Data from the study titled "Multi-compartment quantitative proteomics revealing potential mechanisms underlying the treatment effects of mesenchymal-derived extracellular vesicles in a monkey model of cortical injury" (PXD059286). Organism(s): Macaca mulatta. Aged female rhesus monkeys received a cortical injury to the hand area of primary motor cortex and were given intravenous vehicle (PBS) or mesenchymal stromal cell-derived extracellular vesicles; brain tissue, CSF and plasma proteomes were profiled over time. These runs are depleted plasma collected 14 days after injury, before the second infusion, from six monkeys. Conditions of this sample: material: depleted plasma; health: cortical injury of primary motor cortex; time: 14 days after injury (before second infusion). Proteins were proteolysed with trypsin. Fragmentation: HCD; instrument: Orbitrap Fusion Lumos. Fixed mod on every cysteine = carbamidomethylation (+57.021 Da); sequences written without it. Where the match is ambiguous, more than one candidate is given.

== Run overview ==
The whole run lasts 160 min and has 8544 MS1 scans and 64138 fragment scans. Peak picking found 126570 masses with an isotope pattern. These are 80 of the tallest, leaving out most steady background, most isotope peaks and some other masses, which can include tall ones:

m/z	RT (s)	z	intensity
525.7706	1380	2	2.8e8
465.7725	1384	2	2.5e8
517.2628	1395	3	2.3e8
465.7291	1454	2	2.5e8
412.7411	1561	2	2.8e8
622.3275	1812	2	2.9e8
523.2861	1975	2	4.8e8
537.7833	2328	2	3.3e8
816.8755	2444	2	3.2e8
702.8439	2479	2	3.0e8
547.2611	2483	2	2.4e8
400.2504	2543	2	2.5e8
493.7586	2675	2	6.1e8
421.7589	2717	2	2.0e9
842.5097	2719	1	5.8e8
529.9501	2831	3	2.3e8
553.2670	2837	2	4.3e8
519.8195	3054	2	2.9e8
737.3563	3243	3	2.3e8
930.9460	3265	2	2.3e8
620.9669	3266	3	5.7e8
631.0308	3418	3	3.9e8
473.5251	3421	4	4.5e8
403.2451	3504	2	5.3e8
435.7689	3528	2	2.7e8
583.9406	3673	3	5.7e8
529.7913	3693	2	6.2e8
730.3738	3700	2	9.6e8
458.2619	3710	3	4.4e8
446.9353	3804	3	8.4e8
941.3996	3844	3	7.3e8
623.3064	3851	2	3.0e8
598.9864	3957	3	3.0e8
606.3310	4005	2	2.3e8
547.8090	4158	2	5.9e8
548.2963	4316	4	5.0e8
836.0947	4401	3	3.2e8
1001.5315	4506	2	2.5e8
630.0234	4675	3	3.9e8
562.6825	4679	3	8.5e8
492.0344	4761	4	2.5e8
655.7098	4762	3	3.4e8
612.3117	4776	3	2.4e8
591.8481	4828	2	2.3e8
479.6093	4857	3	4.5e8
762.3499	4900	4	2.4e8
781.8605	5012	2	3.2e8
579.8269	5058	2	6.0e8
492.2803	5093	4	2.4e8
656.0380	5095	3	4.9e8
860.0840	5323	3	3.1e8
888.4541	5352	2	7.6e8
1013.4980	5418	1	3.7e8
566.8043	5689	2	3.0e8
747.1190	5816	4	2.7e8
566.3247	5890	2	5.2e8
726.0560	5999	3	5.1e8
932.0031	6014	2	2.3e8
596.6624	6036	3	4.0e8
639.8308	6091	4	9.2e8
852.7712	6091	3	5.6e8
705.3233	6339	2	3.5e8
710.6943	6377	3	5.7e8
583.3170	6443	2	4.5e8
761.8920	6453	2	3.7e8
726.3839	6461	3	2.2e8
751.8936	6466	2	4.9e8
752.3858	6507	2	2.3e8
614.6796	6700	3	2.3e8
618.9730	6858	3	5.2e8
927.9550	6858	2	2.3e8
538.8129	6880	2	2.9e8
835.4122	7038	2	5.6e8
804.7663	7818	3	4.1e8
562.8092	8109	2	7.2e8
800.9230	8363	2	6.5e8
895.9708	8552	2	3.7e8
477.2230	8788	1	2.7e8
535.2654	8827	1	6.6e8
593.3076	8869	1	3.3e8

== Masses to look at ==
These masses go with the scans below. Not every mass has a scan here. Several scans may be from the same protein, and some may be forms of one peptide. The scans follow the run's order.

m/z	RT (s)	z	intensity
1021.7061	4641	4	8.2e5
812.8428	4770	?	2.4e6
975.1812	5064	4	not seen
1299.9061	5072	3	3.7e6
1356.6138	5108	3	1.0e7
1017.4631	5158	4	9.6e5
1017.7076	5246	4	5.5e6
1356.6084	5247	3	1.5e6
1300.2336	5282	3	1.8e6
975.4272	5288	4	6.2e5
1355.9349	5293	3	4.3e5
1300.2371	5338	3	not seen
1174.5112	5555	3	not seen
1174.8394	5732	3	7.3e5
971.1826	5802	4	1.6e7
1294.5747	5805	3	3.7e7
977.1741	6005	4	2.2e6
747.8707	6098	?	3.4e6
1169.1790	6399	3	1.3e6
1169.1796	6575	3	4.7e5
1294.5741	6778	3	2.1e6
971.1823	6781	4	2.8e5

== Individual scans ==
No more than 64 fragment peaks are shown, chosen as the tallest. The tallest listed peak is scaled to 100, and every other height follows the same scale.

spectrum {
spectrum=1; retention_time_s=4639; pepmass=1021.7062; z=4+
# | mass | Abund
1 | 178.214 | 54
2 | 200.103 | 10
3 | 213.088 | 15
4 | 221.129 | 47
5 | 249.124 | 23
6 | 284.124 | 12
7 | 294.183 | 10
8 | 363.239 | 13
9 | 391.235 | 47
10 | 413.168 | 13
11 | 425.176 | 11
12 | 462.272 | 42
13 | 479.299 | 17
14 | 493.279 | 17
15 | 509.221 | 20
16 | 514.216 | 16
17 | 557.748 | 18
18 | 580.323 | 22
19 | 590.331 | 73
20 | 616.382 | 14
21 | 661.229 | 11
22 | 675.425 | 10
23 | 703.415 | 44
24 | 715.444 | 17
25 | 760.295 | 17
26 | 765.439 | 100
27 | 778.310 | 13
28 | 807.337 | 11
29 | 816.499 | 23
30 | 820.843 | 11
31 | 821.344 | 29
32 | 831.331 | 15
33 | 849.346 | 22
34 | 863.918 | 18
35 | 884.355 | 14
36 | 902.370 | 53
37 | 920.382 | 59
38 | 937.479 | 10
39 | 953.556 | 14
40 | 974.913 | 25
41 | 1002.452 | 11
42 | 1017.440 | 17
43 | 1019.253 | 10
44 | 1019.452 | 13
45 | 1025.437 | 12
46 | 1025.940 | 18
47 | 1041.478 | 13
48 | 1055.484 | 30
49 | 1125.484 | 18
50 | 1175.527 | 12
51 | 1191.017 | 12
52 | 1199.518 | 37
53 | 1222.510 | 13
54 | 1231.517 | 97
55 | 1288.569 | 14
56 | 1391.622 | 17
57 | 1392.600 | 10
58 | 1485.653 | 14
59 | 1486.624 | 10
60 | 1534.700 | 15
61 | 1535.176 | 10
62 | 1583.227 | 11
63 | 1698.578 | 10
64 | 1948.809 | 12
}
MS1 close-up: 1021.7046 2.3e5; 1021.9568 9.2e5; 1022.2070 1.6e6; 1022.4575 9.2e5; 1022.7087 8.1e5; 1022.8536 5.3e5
Fragment assignments:
- y5, 580.323
- y7 +GK, 765.439
- y9 +GN(deam), 937.479
- y12 +CM(ox)F, 1391.622
- y17, 1948.809
- y17++, 974.913
- y18++ +T, 1025.437
- y20++ +AE, 1125.484
- y22++ +PD, 1231.517
- y22+++, 821.344
- y27++, 1485.653
- y29+++ +PP, 1055.484
- b8, 778.310
- b9 +A, 849.346
- b10 +A, 920.382
- b11 +P, 1017.440
- y22-CH4SO++, 1199.518
- y22-H2O++, 1222.510
- b7-H2O, 661.229
- b8-H2O, 760.295
- b9-H2O, 831.331
- b10-H2O, 902.370
- internal AQ, 200.103
- internal PD, 213.088
- internal PDA, 284.124
- internal PPV, 294.183
- internal PPPV, 391.235
- internal PDAE, 413.168
- internal PPPVA, 462.272
- internal PPVAQ, 493.279
- internal PDAET, 514.216
- internal PPPVAQ, 590.331
- y18++ 13C, 1025.940
Peptide call: CSGTEGSVAAPPPVAQLPDAETPSEEDCM(ox)FGN(deam)GKGYRGK, probability 85%

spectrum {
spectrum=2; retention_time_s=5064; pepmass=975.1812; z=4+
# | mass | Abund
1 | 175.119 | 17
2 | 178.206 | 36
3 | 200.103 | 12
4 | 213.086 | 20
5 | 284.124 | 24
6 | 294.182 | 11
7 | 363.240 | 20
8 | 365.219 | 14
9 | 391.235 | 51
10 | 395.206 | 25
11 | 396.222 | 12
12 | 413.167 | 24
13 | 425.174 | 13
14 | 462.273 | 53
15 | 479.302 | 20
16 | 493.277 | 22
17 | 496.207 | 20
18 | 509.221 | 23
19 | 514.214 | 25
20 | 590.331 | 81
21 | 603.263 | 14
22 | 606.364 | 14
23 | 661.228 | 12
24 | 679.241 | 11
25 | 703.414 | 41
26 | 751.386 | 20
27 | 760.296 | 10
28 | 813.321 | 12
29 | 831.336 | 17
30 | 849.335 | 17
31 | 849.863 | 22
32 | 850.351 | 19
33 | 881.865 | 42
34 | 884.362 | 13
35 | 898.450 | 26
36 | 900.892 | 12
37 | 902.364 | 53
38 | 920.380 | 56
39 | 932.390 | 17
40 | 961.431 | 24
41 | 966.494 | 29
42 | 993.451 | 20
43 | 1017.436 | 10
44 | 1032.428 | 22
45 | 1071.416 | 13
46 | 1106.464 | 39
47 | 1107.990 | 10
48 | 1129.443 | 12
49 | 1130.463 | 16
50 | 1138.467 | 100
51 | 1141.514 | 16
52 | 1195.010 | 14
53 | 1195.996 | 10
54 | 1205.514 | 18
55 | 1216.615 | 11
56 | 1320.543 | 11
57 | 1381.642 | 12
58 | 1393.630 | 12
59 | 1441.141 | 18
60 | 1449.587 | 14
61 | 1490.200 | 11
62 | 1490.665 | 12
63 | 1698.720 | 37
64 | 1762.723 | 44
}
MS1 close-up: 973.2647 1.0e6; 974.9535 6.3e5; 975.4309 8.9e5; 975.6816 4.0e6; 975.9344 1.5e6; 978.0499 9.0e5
Against scan 1, this peptide measures about 186.10 Da lighter. Shared peaks include that scan's b9, b10 and b11. Shifted by that mass, divided by the ion's charge: that scan's y9 to 751.386 (y7 here), y12 to 1205.514 (y10 here), y17 to 1762.723 (y15 here), y17++ to 881.865 (y15++ here), y18++ to 932.390 (y16++ here).
Fragment assignments:
- y1 +R, 175.119
- y3 +GY, 395.206
- y7, 751.386
- y8 +F, 898.450
- y10 +CM(ox), 1205.514
- y10++, 603.263
- y11 +D, 1320.543
- y12 +E, 1449.587
- y15 +PSE, 1762.723
- y15++, 881.865
- y16++ +T, 932.390
- y18++ +AE, 1032.428
- y20++ +PD, 1138.467
- y21++ +L, 1195.010
- y26++, 1441.141
- y27+++ +P, 993.451
- b7, 679.241
- b9 +VA, 849.335
- b10 +A, 920.380
- b11 +P, 1017.436
- b15, 1381.642
- y15-CH4SO, 1698.720
- y15-CH4SO++, 849.863
- y20-CH4SO++, 1106.464
- b7-H2O, 661.228
- b8-H2O, 760.296
- b9-H2O, 831.336
- b10-H2O, 902.364
- internal AQ, 200.103
- internal PD, 213.086
- internal PDA, 284.124
- internal PPV, 294.182
- internal PPVA, 365.219
- internal PPPV, 391.235
- internal PVAQ, 396.222
- internal PDAE, 413.167
- internal PPPVA, 462.273
- internal PPVAQ, 493.277
- internal PDAET, 514.214
- internal PPPVAQ, 590.331
- internal PPVAQL, 606.364
Peptide call: CSGTEGSVAAPPPVAQLPDAETPSEEDCM(ox)FGNGKGYR, probability 90%

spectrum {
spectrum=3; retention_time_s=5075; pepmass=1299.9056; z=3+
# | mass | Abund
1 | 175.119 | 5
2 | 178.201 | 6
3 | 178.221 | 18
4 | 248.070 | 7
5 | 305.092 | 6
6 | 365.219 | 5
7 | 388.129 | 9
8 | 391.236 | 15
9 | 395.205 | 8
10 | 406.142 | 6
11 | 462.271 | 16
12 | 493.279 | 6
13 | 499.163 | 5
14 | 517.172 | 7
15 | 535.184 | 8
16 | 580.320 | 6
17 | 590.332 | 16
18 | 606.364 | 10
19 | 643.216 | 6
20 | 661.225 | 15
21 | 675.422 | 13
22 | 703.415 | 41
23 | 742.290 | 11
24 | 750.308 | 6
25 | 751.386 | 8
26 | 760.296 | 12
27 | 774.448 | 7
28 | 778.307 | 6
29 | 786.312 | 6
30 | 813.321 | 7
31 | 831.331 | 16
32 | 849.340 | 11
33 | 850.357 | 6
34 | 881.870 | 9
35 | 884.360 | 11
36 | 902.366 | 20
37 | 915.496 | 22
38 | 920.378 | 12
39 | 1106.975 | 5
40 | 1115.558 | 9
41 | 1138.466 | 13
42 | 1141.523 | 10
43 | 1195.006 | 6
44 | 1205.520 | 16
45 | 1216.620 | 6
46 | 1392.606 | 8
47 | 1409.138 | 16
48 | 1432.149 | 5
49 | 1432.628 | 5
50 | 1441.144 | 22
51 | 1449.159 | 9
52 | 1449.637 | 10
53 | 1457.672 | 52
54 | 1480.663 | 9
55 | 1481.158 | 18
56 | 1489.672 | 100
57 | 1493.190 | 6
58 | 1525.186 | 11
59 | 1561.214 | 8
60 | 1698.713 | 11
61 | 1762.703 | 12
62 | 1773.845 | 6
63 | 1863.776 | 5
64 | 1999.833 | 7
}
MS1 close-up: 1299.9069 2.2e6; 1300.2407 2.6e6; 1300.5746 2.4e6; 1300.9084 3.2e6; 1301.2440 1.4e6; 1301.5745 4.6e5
The same neutral mass as scan 2, in a different charge state and at about the same time. Shared peaks include that scan's y3, y7, y10, y15, y15++, y20++, y21++ and y26++.
Fragment assignments:
- y1 +R, 175.119
- y3 +GY, 395.205
- y5 +GK, 580.320
- y7 +GN, 751.386
- y10 +CM(ox)F, 1205.520
- y15, 1762.703
- y15++, 881.870
- y16 +T, 1863.776
- y20++, 1138.466
- y21++ +L, 1195.006
- y25++, 1392.606
- y26++ +P, 1441.144
- y27++ +P, 1489.672
- y28++ +A, 1525.186
- b2 +CS, 248.070
- b3 +G, 305.092
- b4 +T, 406.142
- b5 +E, 535.184
- b8 +GSV, 778.307
- b9 +A, 849.340
- b10 +A, 920.378
- y10-CH4SO, 1141.523
- y15-CH4SO, 1698.713
- y26-CH4SO++, 1409.138
- y26-H2O++, 1432.149
- y26-NH3++, 1432.628
- y27-CH4SO++, 1457.672
- y27-H2O++, 1480.663
- y27-NH3++, 1481.158
- y28-CH4SO++, 1493.190
- b4-H2O, 388.129
- b5-H2O, 517.172
- b7-H2O, 661.225
- b8-H2O, 760.296
- b9-H2O, 831.331
- b10-H2O, 902.366
- a8, 750.308
- internal PPVA, 365.219
- internal PPPV, 391.236
- internal PPPVA, 462.271
- internal PPVAQ, 493.279
- internal PPPVAQ, 590.332
- internal PPVAQL, 606.364
Peptide call: CSGTEGSVAAPPPVAQLPDAETPSEEDCM(ox)FGNGKGYR, probability 99%

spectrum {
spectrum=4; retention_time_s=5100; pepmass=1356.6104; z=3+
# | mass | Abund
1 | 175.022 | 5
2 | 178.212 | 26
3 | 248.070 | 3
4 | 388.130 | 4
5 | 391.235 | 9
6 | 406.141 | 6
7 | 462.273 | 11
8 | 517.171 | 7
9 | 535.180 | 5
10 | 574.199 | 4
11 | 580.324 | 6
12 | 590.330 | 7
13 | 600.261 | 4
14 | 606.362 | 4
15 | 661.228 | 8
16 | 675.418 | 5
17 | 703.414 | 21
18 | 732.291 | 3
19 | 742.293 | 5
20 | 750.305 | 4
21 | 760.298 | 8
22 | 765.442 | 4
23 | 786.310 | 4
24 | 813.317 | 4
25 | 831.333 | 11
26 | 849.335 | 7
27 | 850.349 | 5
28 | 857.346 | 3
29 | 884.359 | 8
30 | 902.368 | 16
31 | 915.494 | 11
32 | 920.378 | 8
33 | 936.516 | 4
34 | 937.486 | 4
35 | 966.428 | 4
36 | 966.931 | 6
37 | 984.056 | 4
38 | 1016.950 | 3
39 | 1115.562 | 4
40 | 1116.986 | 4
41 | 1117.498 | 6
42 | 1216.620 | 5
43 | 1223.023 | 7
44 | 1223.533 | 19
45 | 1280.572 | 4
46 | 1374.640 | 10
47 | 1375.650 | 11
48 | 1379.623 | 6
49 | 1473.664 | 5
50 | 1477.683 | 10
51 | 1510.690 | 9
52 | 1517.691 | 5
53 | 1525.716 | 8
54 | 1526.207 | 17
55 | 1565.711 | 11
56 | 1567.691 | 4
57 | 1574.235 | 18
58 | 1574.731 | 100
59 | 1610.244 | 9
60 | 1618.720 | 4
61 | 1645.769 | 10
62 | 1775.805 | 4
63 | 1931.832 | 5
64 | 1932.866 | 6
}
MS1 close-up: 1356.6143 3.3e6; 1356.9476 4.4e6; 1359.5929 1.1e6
Against scan 1, the neutral mass is about 15.99 Da lighter. The peaks in common include scan 1's b9, b10, y5 and y7. Moved by the same mass, divided by the ion's charge: that scan's y27++ to 1477.683.
Fragment assignments:
- y5, 580.324
- y7 +GK, 765.442
- y9 +GN, 936.516
- y12 +CMF, 1374.640
- y14 +ED, 1618.720
- y17 +PSE, 1931.832
- y17++, 966.428
- y18++ +T, 1016.950
- y20++ +AE, 1116.986
- y22++ +PD, 1223.023
- y25++ +AQ(deam)L, 1379.623
- y27++ +PV, 1477.683
- y28++ +P, 1526.207
- y29++ +P, 1574.731
- y30++ +A, 1610.244
- y31++ +A, 1645.769
- b2 +CS, 248.070
- b4 +GT, 406.141
- b5 +E, 535.180
- b9, 849.335
- b10 +A, 920.378
- b16, 1510.690
- b37++, 1932.866
- y28-NH3++, 1517.691
- y29-H2O++, 1565.711
- b4-H2O, 388.130
- b5-H2O, 517.171
- b6-H2O, 574.199
- b7-H2O, 661.228
- b8-H2O, 760.298
- b9-H2O, 831.333
- b10-H2O, 902.368
- internal PPPV, 391.235
- internal PPPVA, 462.273
- y17++ 13C, 966.931
- y22++ 13C, 1223.533
- y12 13C, 1375.650
Peptide call: CSGTEGSVAAPPPVAQ(deam)LPDAETPSEEDCMFGNGKGYRGK, probability 95%

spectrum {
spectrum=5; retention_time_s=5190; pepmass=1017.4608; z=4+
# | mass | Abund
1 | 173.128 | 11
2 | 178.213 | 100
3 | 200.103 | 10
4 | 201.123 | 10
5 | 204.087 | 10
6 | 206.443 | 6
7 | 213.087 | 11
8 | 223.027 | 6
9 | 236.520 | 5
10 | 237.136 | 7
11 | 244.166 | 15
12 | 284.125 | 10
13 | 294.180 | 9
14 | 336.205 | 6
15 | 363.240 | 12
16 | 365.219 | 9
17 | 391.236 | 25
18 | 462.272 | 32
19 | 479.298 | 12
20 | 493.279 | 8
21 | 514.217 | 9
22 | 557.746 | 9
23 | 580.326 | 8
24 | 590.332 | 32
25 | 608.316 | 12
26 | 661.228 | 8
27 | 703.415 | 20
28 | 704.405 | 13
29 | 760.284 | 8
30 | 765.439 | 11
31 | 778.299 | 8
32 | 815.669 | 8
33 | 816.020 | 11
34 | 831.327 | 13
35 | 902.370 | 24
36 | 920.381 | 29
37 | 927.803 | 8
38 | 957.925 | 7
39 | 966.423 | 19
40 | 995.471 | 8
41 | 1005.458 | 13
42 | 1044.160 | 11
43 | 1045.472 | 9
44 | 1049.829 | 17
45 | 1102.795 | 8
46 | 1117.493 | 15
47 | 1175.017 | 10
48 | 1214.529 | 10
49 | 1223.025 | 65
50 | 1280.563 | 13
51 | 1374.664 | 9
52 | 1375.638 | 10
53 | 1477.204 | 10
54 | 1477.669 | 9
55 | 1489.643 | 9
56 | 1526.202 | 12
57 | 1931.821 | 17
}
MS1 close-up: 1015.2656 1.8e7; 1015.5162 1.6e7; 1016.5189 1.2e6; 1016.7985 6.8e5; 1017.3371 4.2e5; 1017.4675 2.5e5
Relative to scan 4, this peptide measures about 1.00 Da lighter. Shared peaks include scan 4's b10, y5, y7, y12, y17, y17++ and y22++. Moved by the same mass, divided by the ion's charge: scan 4's y27++ to 1477.204.
Fragment assignments:
- y5, 580.326
- y7 +GK, 765.439
- y12, 1374.664
- y13 +D, 1489.643
- y17, 1931.821
- y17++, 966.423
- y22++, 1223.025
- y27++, 1477.204
- y29+++ +PP, 1049.829
- b8, 778.299
- b10 +AA, 920.381
- y17-NH3++, 957.925
- y22-NH3++, 1214.529
- b7-H2O, 661.228
- b8-H2O, 760.284
- b9-H2O, 831.327
- b10-H2O, 902.370
- internal PDA, 284.125
- internal PPV, 294.180
- internal PPVA, 365.219
- internal PPPV, 391.236
- internal PPPVA, 462.272
- internal PPVAQ, 493.279
- internal PDAET, 514.217
- internal PPPVAQ, 590.332
Peptide call: CSGTEGSVAAPPPVAQLPDAETPSEEDCMFGNGKGYRGK, probability 60%

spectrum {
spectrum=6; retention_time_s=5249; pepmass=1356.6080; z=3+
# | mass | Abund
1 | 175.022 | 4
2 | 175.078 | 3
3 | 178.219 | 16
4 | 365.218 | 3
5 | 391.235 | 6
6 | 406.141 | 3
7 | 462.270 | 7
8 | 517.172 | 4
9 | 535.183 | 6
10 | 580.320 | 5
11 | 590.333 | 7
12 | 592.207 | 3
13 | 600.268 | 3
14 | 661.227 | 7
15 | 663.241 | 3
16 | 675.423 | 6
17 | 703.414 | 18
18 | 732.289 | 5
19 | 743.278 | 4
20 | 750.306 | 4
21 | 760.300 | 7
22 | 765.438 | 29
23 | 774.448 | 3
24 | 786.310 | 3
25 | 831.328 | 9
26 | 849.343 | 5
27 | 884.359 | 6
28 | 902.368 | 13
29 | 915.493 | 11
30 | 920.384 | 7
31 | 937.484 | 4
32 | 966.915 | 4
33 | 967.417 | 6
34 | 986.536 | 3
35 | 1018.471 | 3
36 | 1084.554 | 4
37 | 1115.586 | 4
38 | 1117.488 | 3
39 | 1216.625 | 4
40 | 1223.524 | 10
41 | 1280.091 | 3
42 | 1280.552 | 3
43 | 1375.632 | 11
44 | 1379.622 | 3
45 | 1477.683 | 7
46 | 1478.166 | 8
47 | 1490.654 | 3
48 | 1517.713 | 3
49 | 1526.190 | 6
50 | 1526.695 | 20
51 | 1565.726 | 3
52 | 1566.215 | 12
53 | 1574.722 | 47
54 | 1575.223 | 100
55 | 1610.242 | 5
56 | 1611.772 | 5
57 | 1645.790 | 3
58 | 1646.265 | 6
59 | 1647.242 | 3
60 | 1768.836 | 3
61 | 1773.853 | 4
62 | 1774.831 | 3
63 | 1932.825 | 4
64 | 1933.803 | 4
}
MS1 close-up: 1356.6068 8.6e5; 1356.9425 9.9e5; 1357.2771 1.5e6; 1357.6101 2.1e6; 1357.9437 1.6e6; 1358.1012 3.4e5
The same precursor as scan 4, but 2 min later. A modification may sit on another residue here, which would move the fragments between the two sites. Recurring here: scan 4's b10, y5, y7, y25++, y27++, y28++, y29++ and y30++.
Fragment assignments:
- y5, 580.320
- y7 +GK, 765.438
- y9 +GN(deam), 937.484
- y10 +F, 1084.554
- y12 +CM, 1375.632
- y13 +D, 1490.654
- y17, 1932.825
- y17++, 966.915
- y20++ +AET, 1117.488
- y22++ +PD, 1223.524
- y25++ +AQL, 1379.622
- y27++ +PV, 1477.683
- y28++ +P, 1526.190
- y29++ +P, 1574.722
- y30++ +A, 1610.242
- b4, 406.141
- b5 +E, 535.183
- b6 +G, 592.207
- b9 +SVA, 849.343
- b10 +A, 920.384
- y29-H2O++, 1565.726
- y29-NH3++, 1566.215
- b5-H2O, 517.172
- b7-H2O, 661.227
- b8-H2O, 760.300
- b9-H2O, 831.328
- b10-H2O, 902.368
- internal PPVA, 365.218
- internal PPPV, 391.235
- internal PPPVA, 462.270
- internal PPPVAQ, 590.333
- y17++ 13C, 967.417
- y28++ 13C, 1526.695
- y29++ 13C, 1575.223
Peptide call: CSGTEGSVAAPPPVAQLPDAETPSEEDCMFGN(deam)GKGYRGK, probability 90%

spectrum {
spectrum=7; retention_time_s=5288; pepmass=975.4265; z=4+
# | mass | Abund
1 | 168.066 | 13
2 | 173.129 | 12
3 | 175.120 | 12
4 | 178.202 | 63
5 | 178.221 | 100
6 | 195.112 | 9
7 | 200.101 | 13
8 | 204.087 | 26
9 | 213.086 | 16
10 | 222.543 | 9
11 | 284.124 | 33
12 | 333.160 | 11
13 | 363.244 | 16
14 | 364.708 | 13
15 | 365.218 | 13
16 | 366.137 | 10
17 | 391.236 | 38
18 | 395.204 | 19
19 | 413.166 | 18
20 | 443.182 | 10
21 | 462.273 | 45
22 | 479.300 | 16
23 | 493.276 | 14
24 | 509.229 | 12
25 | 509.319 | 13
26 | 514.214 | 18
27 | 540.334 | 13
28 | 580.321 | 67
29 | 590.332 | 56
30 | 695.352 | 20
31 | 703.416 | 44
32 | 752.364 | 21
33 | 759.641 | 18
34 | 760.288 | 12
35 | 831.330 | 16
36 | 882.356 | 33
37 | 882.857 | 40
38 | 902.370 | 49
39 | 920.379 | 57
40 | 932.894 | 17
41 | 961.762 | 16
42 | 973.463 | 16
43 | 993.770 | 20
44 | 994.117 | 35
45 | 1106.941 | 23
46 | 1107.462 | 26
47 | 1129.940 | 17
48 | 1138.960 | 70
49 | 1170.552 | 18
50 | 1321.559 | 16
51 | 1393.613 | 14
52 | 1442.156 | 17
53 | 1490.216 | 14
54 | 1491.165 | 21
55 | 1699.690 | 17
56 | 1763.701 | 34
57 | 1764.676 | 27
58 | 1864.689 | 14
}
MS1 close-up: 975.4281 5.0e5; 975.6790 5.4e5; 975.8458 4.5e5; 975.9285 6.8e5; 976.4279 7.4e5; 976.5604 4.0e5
Compared with scan 2, this peptide measures about 0.98 Da heavier. Shared peaks include that scan's b10, y1 and y3. Shifted by that mass, divided by the ion's charge: that scan's y7 to 752.364, y15 to 1763.701, y15++ to 882.356, y20++ to 1138.960, y27+++ to 993.770.
Fragment assignments:
- y1 +R, 175.120
- y3 +GY, 395.204
- y5 +GK, 580.321
- y6 +N(deam), 695.352
- y7 +G, 752.364
- y15, 1763.701
- y15++, 882.356
- y20++, 1138.960
- y20+++, 759.641
- y27+++, 993.770
- b10, 920.379
- b8-H2O, 760.288
- b9-H2O, 831.330
- b10-H2O, 902.370
- internal PDA, 284.124
- internal PPVA, 365.218
- internal PPPV, 391.236
- internal PDAE, 413.166
- internal PPPVA, 462.273
- internal PPVAQ, 493.276
- internal PDAET, 514.214
- internal PPPVAQ, 590.332
- y15++ 13C, 882.857
Peptide call: CSGTEGSVAAPPPVAQLPDAETPSEEDCM(ox)FGN(deam)GKGYR, probability 85%

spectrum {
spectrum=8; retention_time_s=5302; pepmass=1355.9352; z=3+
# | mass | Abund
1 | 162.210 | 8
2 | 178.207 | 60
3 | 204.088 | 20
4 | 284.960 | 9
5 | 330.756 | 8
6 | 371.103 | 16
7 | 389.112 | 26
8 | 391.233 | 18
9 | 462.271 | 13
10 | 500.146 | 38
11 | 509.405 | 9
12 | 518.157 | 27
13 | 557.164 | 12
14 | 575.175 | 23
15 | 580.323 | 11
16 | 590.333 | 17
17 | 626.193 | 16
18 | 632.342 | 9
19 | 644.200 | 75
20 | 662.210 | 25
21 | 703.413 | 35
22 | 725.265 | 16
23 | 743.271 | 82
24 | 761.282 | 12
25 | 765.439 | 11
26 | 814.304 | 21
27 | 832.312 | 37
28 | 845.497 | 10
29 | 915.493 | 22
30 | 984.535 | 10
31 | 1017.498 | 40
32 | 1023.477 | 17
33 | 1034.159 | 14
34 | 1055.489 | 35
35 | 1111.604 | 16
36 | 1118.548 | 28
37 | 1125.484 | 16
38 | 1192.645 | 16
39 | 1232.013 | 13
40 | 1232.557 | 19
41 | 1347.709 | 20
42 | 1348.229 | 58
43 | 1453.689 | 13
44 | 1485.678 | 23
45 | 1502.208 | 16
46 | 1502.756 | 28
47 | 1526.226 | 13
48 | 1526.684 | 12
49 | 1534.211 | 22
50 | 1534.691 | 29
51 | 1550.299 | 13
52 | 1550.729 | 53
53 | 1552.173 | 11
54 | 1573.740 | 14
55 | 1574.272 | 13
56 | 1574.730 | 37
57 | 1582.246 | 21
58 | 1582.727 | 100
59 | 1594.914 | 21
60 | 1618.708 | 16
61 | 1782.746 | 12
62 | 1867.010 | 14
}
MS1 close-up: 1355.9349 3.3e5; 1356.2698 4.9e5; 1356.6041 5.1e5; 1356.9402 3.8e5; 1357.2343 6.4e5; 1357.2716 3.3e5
Fragment assignments: no ion series assigned
Peptide call: not identified

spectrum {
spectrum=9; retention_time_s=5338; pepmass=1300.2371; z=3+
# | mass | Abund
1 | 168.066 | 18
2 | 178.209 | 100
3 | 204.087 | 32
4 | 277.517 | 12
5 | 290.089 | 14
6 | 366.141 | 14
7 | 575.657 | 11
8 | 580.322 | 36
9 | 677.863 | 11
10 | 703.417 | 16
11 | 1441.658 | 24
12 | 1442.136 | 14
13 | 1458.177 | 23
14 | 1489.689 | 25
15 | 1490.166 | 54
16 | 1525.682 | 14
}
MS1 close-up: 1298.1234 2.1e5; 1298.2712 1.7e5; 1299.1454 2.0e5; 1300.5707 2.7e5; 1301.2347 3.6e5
Relative to scan 3, this peptide measures about 0.99 Da heavier. Recurring here: scan 3's y5. Shifted by that mass, divided by the ion's charge: scan 3's y26++ to 1441.658, y27++ to 1490.166, y28++ to 1525.682.
Fragment assignments:
- y5, 580.322
- y26++, 1441.658
- y27++ +P, 1490.166
- y28++ +A, 1525.682
Peptide call: CSGTEGSVAAPPPVAQLPDAETPSEEDCM(ox)FGN(deam)GKGYR, probability 60%

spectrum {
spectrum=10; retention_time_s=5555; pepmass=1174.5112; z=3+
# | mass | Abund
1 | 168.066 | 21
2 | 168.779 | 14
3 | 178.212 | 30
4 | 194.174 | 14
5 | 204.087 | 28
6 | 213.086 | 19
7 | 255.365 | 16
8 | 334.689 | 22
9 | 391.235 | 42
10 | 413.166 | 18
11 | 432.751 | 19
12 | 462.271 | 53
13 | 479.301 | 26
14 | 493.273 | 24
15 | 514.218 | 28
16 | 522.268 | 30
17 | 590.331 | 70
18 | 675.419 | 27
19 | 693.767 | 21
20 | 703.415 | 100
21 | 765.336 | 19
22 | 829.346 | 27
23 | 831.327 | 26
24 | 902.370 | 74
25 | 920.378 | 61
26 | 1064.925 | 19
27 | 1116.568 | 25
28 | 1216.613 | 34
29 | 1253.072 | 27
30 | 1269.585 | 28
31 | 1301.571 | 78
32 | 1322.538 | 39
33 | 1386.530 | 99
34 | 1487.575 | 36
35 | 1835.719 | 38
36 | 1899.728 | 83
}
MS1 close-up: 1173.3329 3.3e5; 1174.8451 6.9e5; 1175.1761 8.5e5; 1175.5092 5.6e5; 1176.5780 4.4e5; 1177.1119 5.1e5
Compared with scan 3, this peptide measures about 376.18 Da lighter. Shared peaks include that scan's b10. Shifted by that mass, divided by the ion's charge: scan 3's y10 to 829.346 (y7 here), y15 to 1386.530 (y12 here), y15++ to 693.767 (y12++ here), y16 to 1487.575 (y13 here), y27++ to 1301.571 (y24++ here).
Fragment assignments:
- y5, 522.268
- y7 +CM(ox), 829.346
- y12, 1386.530
- y12++, 693.767
- y13 +T, 1487.575
- y17, 1899.728
- y24++, 1301.571
- b10, 920.378
- y7-CH4SO, 765.336
- y12-CH4SO, 1322.538
- y24-CH4SO++, 1269.585
- b9-H2O, 831.327
- b10-H2O, 902.370
- internal PD, 213.086
- internal PPPV, 391.235
- internal PDAE, 413.166
- internal PPPVA, 462.271
- internal PPVAQ, 493.273
- internal PDAET, 514.218
- internal PPPVAQ, 590.331
Peptide call: CSGTEGSVAAPPPVAQLPDAETPSEEDCM(ox)FGNGK, probability 60%

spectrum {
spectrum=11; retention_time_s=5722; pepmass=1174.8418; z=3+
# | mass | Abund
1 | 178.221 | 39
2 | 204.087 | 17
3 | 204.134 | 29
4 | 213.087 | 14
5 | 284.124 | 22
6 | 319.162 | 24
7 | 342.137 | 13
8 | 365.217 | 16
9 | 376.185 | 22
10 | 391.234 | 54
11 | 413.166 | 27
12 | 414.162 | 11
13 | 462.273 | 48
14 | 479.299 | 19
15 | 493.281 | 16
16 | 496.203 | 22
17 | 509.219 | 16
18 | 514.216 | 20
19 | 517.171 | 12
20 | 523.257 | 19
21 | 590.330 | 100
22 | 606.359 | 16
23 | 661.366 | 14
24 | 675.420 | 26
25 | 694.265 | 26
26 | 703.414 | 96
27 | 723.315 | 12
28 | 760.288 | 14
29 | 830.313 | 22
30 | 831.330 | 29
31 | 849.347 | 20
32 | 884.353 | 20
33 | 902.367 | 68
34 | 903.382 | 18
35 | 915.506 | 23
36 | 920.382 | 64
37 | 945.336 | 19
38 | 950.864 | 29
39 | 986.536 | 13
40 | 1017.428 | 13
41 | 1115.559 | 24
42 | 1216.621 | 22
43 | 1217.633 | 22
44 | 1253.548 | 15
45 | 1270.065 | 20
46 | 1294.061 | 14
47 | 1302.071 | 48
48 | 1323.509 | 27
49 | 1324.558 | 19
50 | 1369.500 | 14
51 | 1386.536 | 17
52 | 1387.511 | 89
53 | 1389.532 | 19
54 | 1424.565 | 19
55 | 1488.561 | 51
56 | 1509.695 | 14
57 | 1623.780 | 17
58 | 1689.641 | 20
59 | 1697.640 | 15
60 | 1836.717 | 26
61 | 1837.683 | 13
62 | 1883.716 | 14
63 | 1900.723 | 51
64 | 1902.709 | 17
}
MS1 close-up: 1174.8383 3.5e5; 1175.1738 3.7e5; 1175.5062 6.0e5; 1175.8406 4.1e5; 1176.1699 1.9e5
Against scan 7, this peptide measures about 376.17 Da lighter. The peaks in common include scan 7's b10. Moved by the same mass, divided by the ion's charge: scan 7's y7 to 376.185 (y4 here), y15 to 1387.511 (y12 here), y15++ to 694.265 (y12++ here), y20++ to 950.864 (y17++ here).
Fragment assignments:
- y2 +GK, 204.134
- y3 +N(deam), 319.162
- y4 +G, 376.185
- y5 +F, 523.257
- y7 +CM(ox), 830.313
- y8 +D, 945.336
- y12, 1387.511
- y12++, 694.265
- y13 +T, 1488.561
- y17, 1900.723
- y17++, 950.864
- y23++, 1253.548
- y24++ +P, 1302.071
- b9, 849.347
- b10 +A, 920.382
- b11 +P, 1017.428
- b16, 1509.695
- y12-CH4SO, 1323.509
- y12-H2O, 1369.500
- y13-CH4SO, 1424.565
- y17-CH4SO, 1836.717
- y17-NH3, 1883.716
- y24-CH4SO++, 1270.065
- b5-H2O, 517.171
- b8-H2O, 760.288
- b9-H2O, 831.330
- b10-H2O, 902.367
- internal PD, 213.087
- internal PDA, 284.124
- internal PPVA, 365.217
- internal PPPV, 391.234
- internal PDAE, 413.166
- internal PPPVA, 462.273
- internal PPVAQ, 493.281
- internal PDAET, 514.216
- internal PPPVAQ, 590.330
- internal PPVAQL, 606.359
Peptide call: CSGTEGSVAAPPPVAQLPDAETPSEEDCM(ox)FGN(deam)GK, probability 90%

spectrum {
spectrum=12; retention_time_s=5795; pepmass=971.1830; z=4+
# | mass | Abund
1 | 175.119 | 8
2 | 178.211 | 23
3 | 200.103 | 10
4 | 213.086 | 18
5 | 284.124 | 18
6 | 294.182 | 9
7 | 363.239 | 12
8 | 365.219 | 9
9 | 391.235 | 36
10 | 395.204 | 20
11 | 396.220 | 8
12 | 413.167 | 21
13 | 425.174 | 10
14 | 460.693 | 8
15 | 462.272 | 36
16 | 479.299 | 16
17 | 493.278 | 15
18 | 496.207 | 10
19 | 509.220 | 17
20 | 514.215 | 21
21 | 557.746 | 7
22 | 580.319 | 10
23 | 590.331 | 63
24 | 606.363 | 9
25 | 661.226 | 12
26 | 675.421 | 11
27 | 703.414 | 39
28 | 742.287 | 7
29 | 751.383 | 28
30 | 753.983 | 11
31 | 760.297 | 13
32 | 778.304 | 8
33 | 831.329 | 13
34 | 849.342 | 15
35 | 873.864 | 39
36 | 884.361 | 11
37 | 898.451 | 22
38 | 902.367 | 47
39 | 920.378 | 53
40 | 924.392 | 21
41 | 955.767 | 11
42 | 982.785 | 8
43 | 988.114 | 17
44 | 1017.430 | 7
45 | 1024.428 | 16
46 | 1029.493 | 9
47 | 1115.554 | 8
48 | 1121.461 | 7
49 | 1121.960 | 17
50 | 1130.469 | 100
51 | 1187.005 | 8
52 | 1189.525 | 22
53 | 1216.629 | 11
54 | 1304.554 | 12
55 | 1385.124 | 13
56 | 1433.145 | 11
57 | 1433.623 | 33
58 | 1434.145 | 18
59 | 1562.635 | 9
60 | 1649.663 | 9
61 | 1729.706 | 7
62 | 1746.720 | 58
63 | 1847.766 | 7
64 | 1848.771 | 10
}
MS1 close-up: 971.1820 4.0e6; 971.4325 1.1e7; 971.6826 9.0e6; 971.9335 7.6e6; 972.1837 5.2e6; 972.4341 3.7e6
Relative to scan 3, the neutral mass is about 15.99 Da lighter. Shared peaks include scan 3's b8, b9, b10, y1, y3, y5 and y7. Moved by the same mass, divided by the ion's charge: scan 3's y10 to 1189.525, y15 to 1746.720, y15++ to 873.864, y16 to 1847.766, y20++ to 1130.469.
Fragment assignments:
- y1 +R, 175.119
- y3 +GY, 395.204
- y5 +GK, 580.319
- y7 +GN, 751.383
- y8 +F, 898.451
- y9 +M, 1029.493
- y10 +C, 1189.525
- y11 +D, 1304.554
- y13 +EE, 1562.635
- y14 +S, 1649.663
- y15 +P, 1746.720
- y15++, 873.864
- y16 +T, 1847.766
- y16++, 924.392
- y18++ +AE, 1024.428
- y20++ +PD, 1130.469
- y20+++, 753.983
- y21++ +L, 1187.005
- y26++, 1433.145
- y26+++, 955.767
- y27+++ +P, 988.114
- b8, 778.304
- b9 +A, 849.342
- b10 +A, 920.378
- b11 +P, 1017.430
- y15-NH3, 1729.706
- y20-H2O++, 1121.461
- y20-NH3++, 1121.960
- b7-H2O, 661.226
- b8-H2O, 760.297
- b9-H2O, 831.329
- b10-H2O, 902.367
- internal AQ, 200.103
- internal PD, 213.086
- internal PDA, 284.124
- internal PPV, 294.182
- internal PPVA, 365.219
- internal PPPV, 391.235
- internal PDAE, 413.167
- internal PPPVA, 462.272
- internal PPVAQ, 493.278
- internal PDAET, 514.215
- internal PPPVAQ, 590.331
- internal PPVAQL, 606.363
- y16 13C, 1848.771
Peptide call: CSGTEGSVAAPPPVAQLPDAETPSEEDCMFGNGKGYR, probability 99%

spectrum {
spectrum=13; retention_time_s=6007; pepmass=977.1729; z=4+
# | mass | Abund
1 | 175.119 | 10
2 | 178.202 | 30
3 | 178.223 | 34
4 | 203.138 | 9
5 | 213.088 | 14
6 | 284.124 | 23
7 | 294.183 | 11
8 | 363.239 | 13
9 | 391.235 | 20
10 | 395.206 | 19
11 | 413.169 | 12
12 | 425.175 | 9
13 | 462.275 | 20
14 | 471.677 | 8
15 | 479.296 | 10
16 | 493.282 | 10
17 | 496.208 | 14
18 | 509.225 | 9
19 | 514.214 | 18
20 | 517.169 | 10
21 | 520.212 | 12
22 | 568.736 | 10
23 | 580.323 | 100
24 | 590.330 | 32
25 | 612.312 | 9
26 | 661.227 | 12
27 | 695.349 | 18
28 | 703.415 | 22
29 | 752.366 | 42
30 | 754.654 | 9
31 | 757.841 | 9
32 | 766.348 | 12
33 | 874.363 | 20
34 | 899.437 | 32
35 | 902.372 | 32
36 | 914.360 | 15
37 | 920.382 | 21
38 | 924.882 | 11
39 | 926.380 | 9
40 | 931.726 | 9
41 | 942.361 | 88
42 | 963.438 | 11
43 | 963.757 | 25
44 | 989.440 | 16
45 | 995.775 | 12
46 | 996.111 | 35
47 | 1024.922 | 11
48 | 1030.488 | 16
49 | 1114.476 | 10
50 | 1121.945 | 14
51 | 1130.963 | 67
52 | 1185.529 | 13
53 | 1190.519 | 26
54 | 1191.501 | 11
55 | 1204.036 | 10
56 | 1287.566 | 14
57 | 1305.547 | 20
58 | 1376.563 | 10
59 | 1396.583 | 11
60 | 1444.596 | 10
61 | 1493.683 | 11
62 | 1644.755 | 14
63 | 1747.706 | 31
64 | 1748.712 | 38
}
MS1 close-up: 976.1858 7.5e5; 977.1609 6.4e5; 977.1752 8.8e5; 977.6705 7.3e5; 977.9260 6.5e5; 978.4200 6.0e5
Fragment assignments:
- y1 +R, 175.119
- y3 +GY, 395.206
- y5 +GK, 580.323
- y26+++, 963.757
- y27+++ +P, 996.111
- b10, 920.382
- b12 +PP, 1114.476
- b5-H2O, 517.169
- b7-H2O, 661.227
- b10-H2O, 902.372
- internal PPV, 294.183
- internal PPPV, 391.235
- internal PPPVA, 462.275
- internal PPVAQ, 493.282
- internal PPPVAQ, 590.330
Peptide call: CSGTEGSVAAPPPVAQLPDAETPSEEDCMFGNGKGYR with an aluminium ion in place of three protons (+23.958 Da) (unlocalised), probability 40%

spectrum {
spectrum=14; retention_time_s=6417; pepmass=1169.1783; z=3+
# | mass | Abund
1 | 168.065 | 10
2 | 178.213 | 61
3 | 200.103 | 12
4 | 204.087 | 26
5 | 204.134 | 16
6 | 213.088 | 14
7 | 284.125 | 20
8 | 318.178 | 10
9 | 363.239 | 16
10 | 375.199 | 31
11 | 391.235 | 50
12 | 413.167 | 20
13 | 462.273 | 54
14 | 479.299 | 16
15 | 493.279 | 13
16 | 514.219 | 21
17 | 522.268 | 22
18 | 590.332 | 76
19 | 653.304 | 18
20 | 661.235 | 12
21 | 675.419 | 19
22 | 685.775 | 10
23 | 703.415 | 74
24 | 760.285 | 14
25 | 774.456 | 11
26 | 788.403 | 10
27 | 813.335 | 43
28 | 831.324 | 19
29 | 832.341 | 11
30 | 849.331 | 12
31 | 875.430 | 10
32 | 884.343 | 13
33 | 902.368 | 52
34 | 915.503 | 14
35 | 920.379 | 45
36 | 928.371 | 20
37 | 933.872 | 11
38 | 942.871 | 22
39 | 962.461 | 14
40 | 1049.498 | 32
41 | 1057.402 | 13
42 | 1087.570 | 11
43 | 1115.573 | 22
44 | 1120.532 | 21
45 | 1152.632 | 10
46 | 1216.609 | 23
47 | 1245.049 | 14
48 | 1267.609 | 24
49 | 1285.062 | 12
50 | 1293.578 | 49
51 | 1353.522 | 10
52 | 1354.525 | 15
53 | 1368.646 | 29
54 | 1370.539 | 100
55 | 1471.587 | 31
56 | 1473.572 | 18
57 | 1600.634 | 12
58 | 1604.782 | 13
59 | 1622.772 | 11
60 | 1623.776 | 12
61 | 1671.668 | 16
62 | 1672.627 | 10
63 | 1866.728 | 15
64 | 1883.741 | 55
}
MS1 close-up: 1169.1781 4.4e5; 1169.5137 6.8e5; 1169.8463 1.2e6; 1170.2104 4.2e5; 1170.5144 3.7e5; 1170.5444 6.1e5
Compared with scan 12, this peptide measures about 376.19 Da lighter. Recurring here: scan 12's b9 and b10. Shifted by that mass: scan 12's y5 to 204.134 (y2 here), y7 to 375.199 (y4 here), y8 to 522.268 (y5 here), y9 to 653.304 (y6 here), y10 to 813.335 (y7 here).
Fragment assignments:
- y2 +GK, 204.134
- y3 +N, 318.178
- y4 +G, 375.199
- y5 +F, 522.268
- y6 +M, 653.304
- y7 +C, 813.335
- y8 +D, 928.371
- y9 +E, 1057.402
- y12 +PSE, 1370.539
- y12++, 685.775
- y13 +T, 1471.587
- y14 +E, 1600.634
- y15 +A, 1671.668
- y17 +PD, 1883.741
- y23++, 1245.049
- y24++ +P, 1293.578
- b9, 849.331
- b10 +A, 920.379
- b17, 1622.772
- y12-NH3, 1353.522
- y17-NH3, 1866.728
- y17-NH3++, 933.872
- y24-NH3++, 1285.062
- b7-H2O, 661.235
- b8-H2O, 760.285
- b9-H2O, 831.324
- b10-H2O, 902.368
- b17-H2O, 1604.782
- internal AQ, 200.103
- internal PD, 213.088
- internal PDA, 284.125
- internal PPPV, 391.235
- internal PDAE, 413.167
- internal PPPVA, 462.273
- internal PPVAQ, 493.279
- internal PPPVAQ, 590.332
- y12-NH3 13C, 1354.525
- b17 13C, 1623.776
Peptide call: CSGTEGSVAAPPPVAQLPDAETPSEEDCMFGNGK, probability 90%

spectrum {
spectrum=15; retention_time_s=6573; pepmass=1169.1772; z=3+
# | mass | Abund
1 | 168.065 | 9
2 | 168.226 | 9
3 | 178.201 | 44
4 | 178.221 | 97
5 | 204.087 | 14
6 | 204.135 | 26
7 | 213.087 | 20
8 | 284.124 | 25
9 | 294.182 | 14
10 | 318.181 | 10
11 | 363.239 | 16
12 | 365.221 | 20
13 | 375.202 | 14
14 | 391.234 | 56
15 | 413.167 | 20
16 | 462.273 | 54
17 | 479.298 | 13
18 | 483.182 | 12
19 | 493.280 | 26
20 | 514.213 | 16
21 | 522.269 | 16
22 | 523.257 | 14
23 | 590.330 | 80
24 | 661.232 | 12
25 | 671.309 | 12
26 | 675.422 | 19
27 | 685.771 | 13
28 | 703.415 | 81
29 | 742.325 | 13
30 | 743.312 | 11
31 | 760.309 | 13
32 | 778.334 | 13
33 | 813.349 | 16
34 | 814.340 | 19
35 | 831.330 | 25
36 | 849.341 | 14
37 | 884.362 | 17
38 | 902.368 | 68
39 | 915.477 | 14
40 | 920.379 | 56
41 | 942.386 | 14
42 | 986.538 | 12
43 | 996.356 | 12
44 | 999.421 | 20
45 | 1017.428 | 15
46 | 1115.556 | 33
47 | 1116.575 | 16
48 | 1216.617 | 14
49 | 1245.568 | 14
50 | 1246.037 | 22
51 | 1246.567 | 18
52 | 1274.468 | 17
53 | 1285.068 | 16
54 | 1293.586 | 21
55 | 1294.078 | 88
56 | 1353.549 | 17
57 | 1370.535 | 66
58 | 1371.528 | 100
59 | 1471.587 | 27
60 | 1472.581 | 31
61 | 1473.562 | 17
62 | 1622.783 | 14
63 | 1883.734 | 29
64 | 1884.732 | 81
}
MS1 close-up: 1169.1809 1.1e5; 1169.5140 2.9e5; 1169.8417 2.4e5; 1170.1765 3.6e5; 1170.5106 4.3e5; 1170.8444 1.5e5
The same precursor as scan 14, but 3 min later. The peaks in common include scan 14's y4, y5, y7, y12, y12++, y13, y17 and y24++.
Fragment assignments:
- y2 +GK, 204.135
- y3 +N, 318.181
- y4 +G, 375.202
- y5 +F, 522.269
- y7 +CM, 813.349
- y12, 1370.535
- y12++, 685.771
- y13 +T, 1471.587
- y17, 1883.734
- y17++, 942.386
- y24++, 1293.586
- b9, 849.341
- b10 +A, 920.379
- b11 +P, 1017.428
- b17, 1622.783
- y24-NH3++, 1285.068
- b7-H2O, 661.232
- b9-H2O, 831.330
- b10-H2O, 902.368
- b11-H2O, 999.421
- internal PDA, 284.124
- internal PPV, 294.182
- internal PPVA, 365.221
- internal PPPV, 391.234
- internal PDAE, 413.167
- internal PPPVA, 462.273
- internal PPVAQ, 493.280
- internal PDAET, 514.213
- internal PPPVAQ, 590.330
- y12 13C, 1371.528
- y13 13C, 1472.581
Peptide call: CSGTEGSVAAPPPVAQLPDAETPSEEDCMFGNGK, probability 90%

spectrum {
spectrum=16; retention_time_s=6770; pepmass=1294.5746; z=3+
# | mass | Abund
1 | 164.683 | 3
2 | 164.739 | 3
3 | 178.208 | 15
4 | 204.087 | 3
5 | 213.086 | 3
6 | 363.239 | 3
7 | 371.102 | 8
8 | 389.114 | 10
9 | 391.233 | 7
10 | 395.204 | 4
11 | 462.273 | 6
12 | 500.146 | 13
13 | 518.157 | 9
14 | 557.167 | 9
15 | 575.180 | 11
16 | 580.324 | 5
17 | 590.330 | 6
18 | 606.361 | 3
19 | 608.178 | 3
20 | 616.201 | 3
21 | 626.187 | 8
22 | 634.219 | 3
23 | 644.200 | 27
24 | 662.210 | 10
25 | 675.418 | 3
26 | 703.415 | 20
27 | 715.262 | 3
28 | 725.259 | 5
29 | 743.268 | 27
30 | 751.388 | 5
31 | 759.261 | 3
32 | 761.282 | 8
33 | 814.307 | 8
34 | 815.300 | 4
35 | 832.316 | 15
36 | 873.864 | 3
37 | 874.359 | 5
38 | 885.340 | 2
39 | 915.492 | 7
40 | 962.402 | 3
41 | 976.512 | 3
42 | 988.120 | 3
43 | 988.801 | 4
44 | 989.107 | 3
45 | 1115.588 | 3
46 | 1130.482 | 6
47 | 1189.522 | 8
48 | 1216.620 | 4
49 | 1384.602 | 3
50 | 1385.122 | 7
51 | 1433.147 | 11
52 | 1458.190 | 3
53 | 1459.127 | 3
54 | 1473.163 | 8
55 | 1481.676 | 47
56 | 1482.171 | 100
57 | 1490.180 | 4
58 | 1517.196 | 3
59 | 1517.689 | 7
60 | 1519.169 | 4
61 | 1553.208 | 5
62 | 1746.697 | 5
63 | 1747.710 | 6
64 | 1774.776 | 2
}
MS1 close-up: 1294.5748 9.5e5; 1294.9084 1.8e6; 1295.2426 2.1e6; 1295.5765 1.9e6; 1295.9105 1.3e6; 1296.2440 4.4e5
The same neutral mass as scan 12, in a different charge state, but 16 min later. Recurring here: that scan's y3, y5, y7, y10, y15, y15++, y20++ and y26++.
Fragment assignments:
- y3 +GYR, 395.204
- y5 +GK, 580.324
- y7 +GN, 751.388
- y10 +CMF, 1189.522
- y15, 1746.697
- y15++, 873.864
- y20++, 1130.482
- y25++, 1384.602
- y26++ +P, 1433.147
- y27++ +P, 1481.676
- y28++ +A, 1517.196
- y27-NH3++, 1473.163
- internal PPPV, 391.233
- internal PPPVA, 462.273
- internal PPPVAQ, 590.330
- internal PPVAQL, 606.361
- y15++ 13C, 874.359
- y27++ 13C, 1482.171
- y28++ 13C, 1517.689
- y15 13C, 1747.710
Peptide call: CSGTEGSVAAPPPVAQLPDAETPSEEDCMFGNGKGYR, probability 90%

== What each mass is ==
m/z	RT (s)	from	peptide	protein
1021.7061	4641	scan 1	CSGTEGSVAAPPPVAQLPDAETPSEEDCM(ox)FGN(deam)GKGYRGK	PLG
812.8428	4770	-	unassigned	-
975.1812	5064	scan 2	CSGTEGSVAAPPPVAQLPDAETPSEEDCM(ox)FGNGKGYR	PLG
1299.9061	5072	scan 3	CSGTEGSVAAPPPVAQLPDAETPSEEDCM(ox)FGNGKGYR	PLG
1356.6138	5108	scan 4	CSGTEGSVAAPPPVAQ(deam)LPDAETPSEEDCMFGNGKGYRGK	PLG
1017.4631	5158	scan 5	CSGTEGSVAAPPPVAQLPDAETPSEEDCMFGNGKGYRGK (uncertain)	PLG, if the peptide is right
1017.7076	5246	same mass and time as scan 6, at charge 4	CSGTEGSVAAPPPVAQLPDAETPSEEDCMFGN(deam)GKGYRGK	PLG
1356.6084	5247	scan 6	CSGTEGSVAAPPPVAQLPDAETPSEEDCMFGN(deam)GKGYRGK	PLG
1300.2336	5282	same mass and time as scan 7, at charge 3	CSGTEGSVAAPPPVAQLPDAETPSEEDCM(ox)FGN(deam)GKGYR	PLG
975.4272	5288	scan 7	CSGTEGSVAAPPPVAQLPDAETPSEEDCM(ox)FGN(deam)GKGYR	PLG
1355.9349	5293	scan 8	unassigned	-
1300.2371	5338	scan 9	CSGTEGSVAAPPPVAQLPDAETPSEEDCM(ox)FGN(deam)GKGYR (uncertain)	PLG, if the peptide is right
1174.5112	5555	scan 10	CSGTEGSVAAPPPVAQLPDAETPSEEDCM(ox)FGNGK (uncertain)	PLG, if the peptide is right
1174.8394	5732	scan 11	CSGTEGSVAAPPPVAQLPDAETPSEEDCM(ox)FGN(deam)GK	PLG
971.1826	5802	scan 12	CSGTEGSVAAPPPVAQLPDAETPSEEDCMFGNGKGYR	PLG
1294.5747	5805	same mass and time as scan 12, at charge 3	CSGTEGSVAAPPPVAQLPDAETPSEEDCMFGNGKGYR	PLG
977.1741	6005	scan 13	CSGTEGSVAAPPPVAQLPDAETPSEEDCMFGNGKGYR with an aluminium ion in place of three protons (+23.958 Da); the site is not settled (only a guess)	PLG, if the peptide is right
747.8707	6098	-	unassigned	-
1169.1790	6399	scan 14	CSGTEGSVAAPPPVAQLPDAETPSEEDCMFGNGK	PLG
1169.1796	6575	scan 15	CSGTEGSVAAPPPVAQLPDAETPSEEDCMFGNGK	PLG
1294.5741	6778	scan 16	CSGTEGSVAAPPPVAQLPDAETPSEEDCMFGNGKGYR	PLG
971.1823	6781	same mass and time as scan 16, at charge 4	CSGTEGSVAAPPPVAQLPDAETPSEEDCMFGNGKGYR	PLG

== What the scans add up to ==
- Scans 1, 2, 3, 4, 6, 7, 11, 12, 14, 15 and 16: 3 peptides of Plasminogen (PLG, P12545). These scans cover residues 454-492 of its 810 residues. Scans 5, 9, 10 and 13 may belong here too.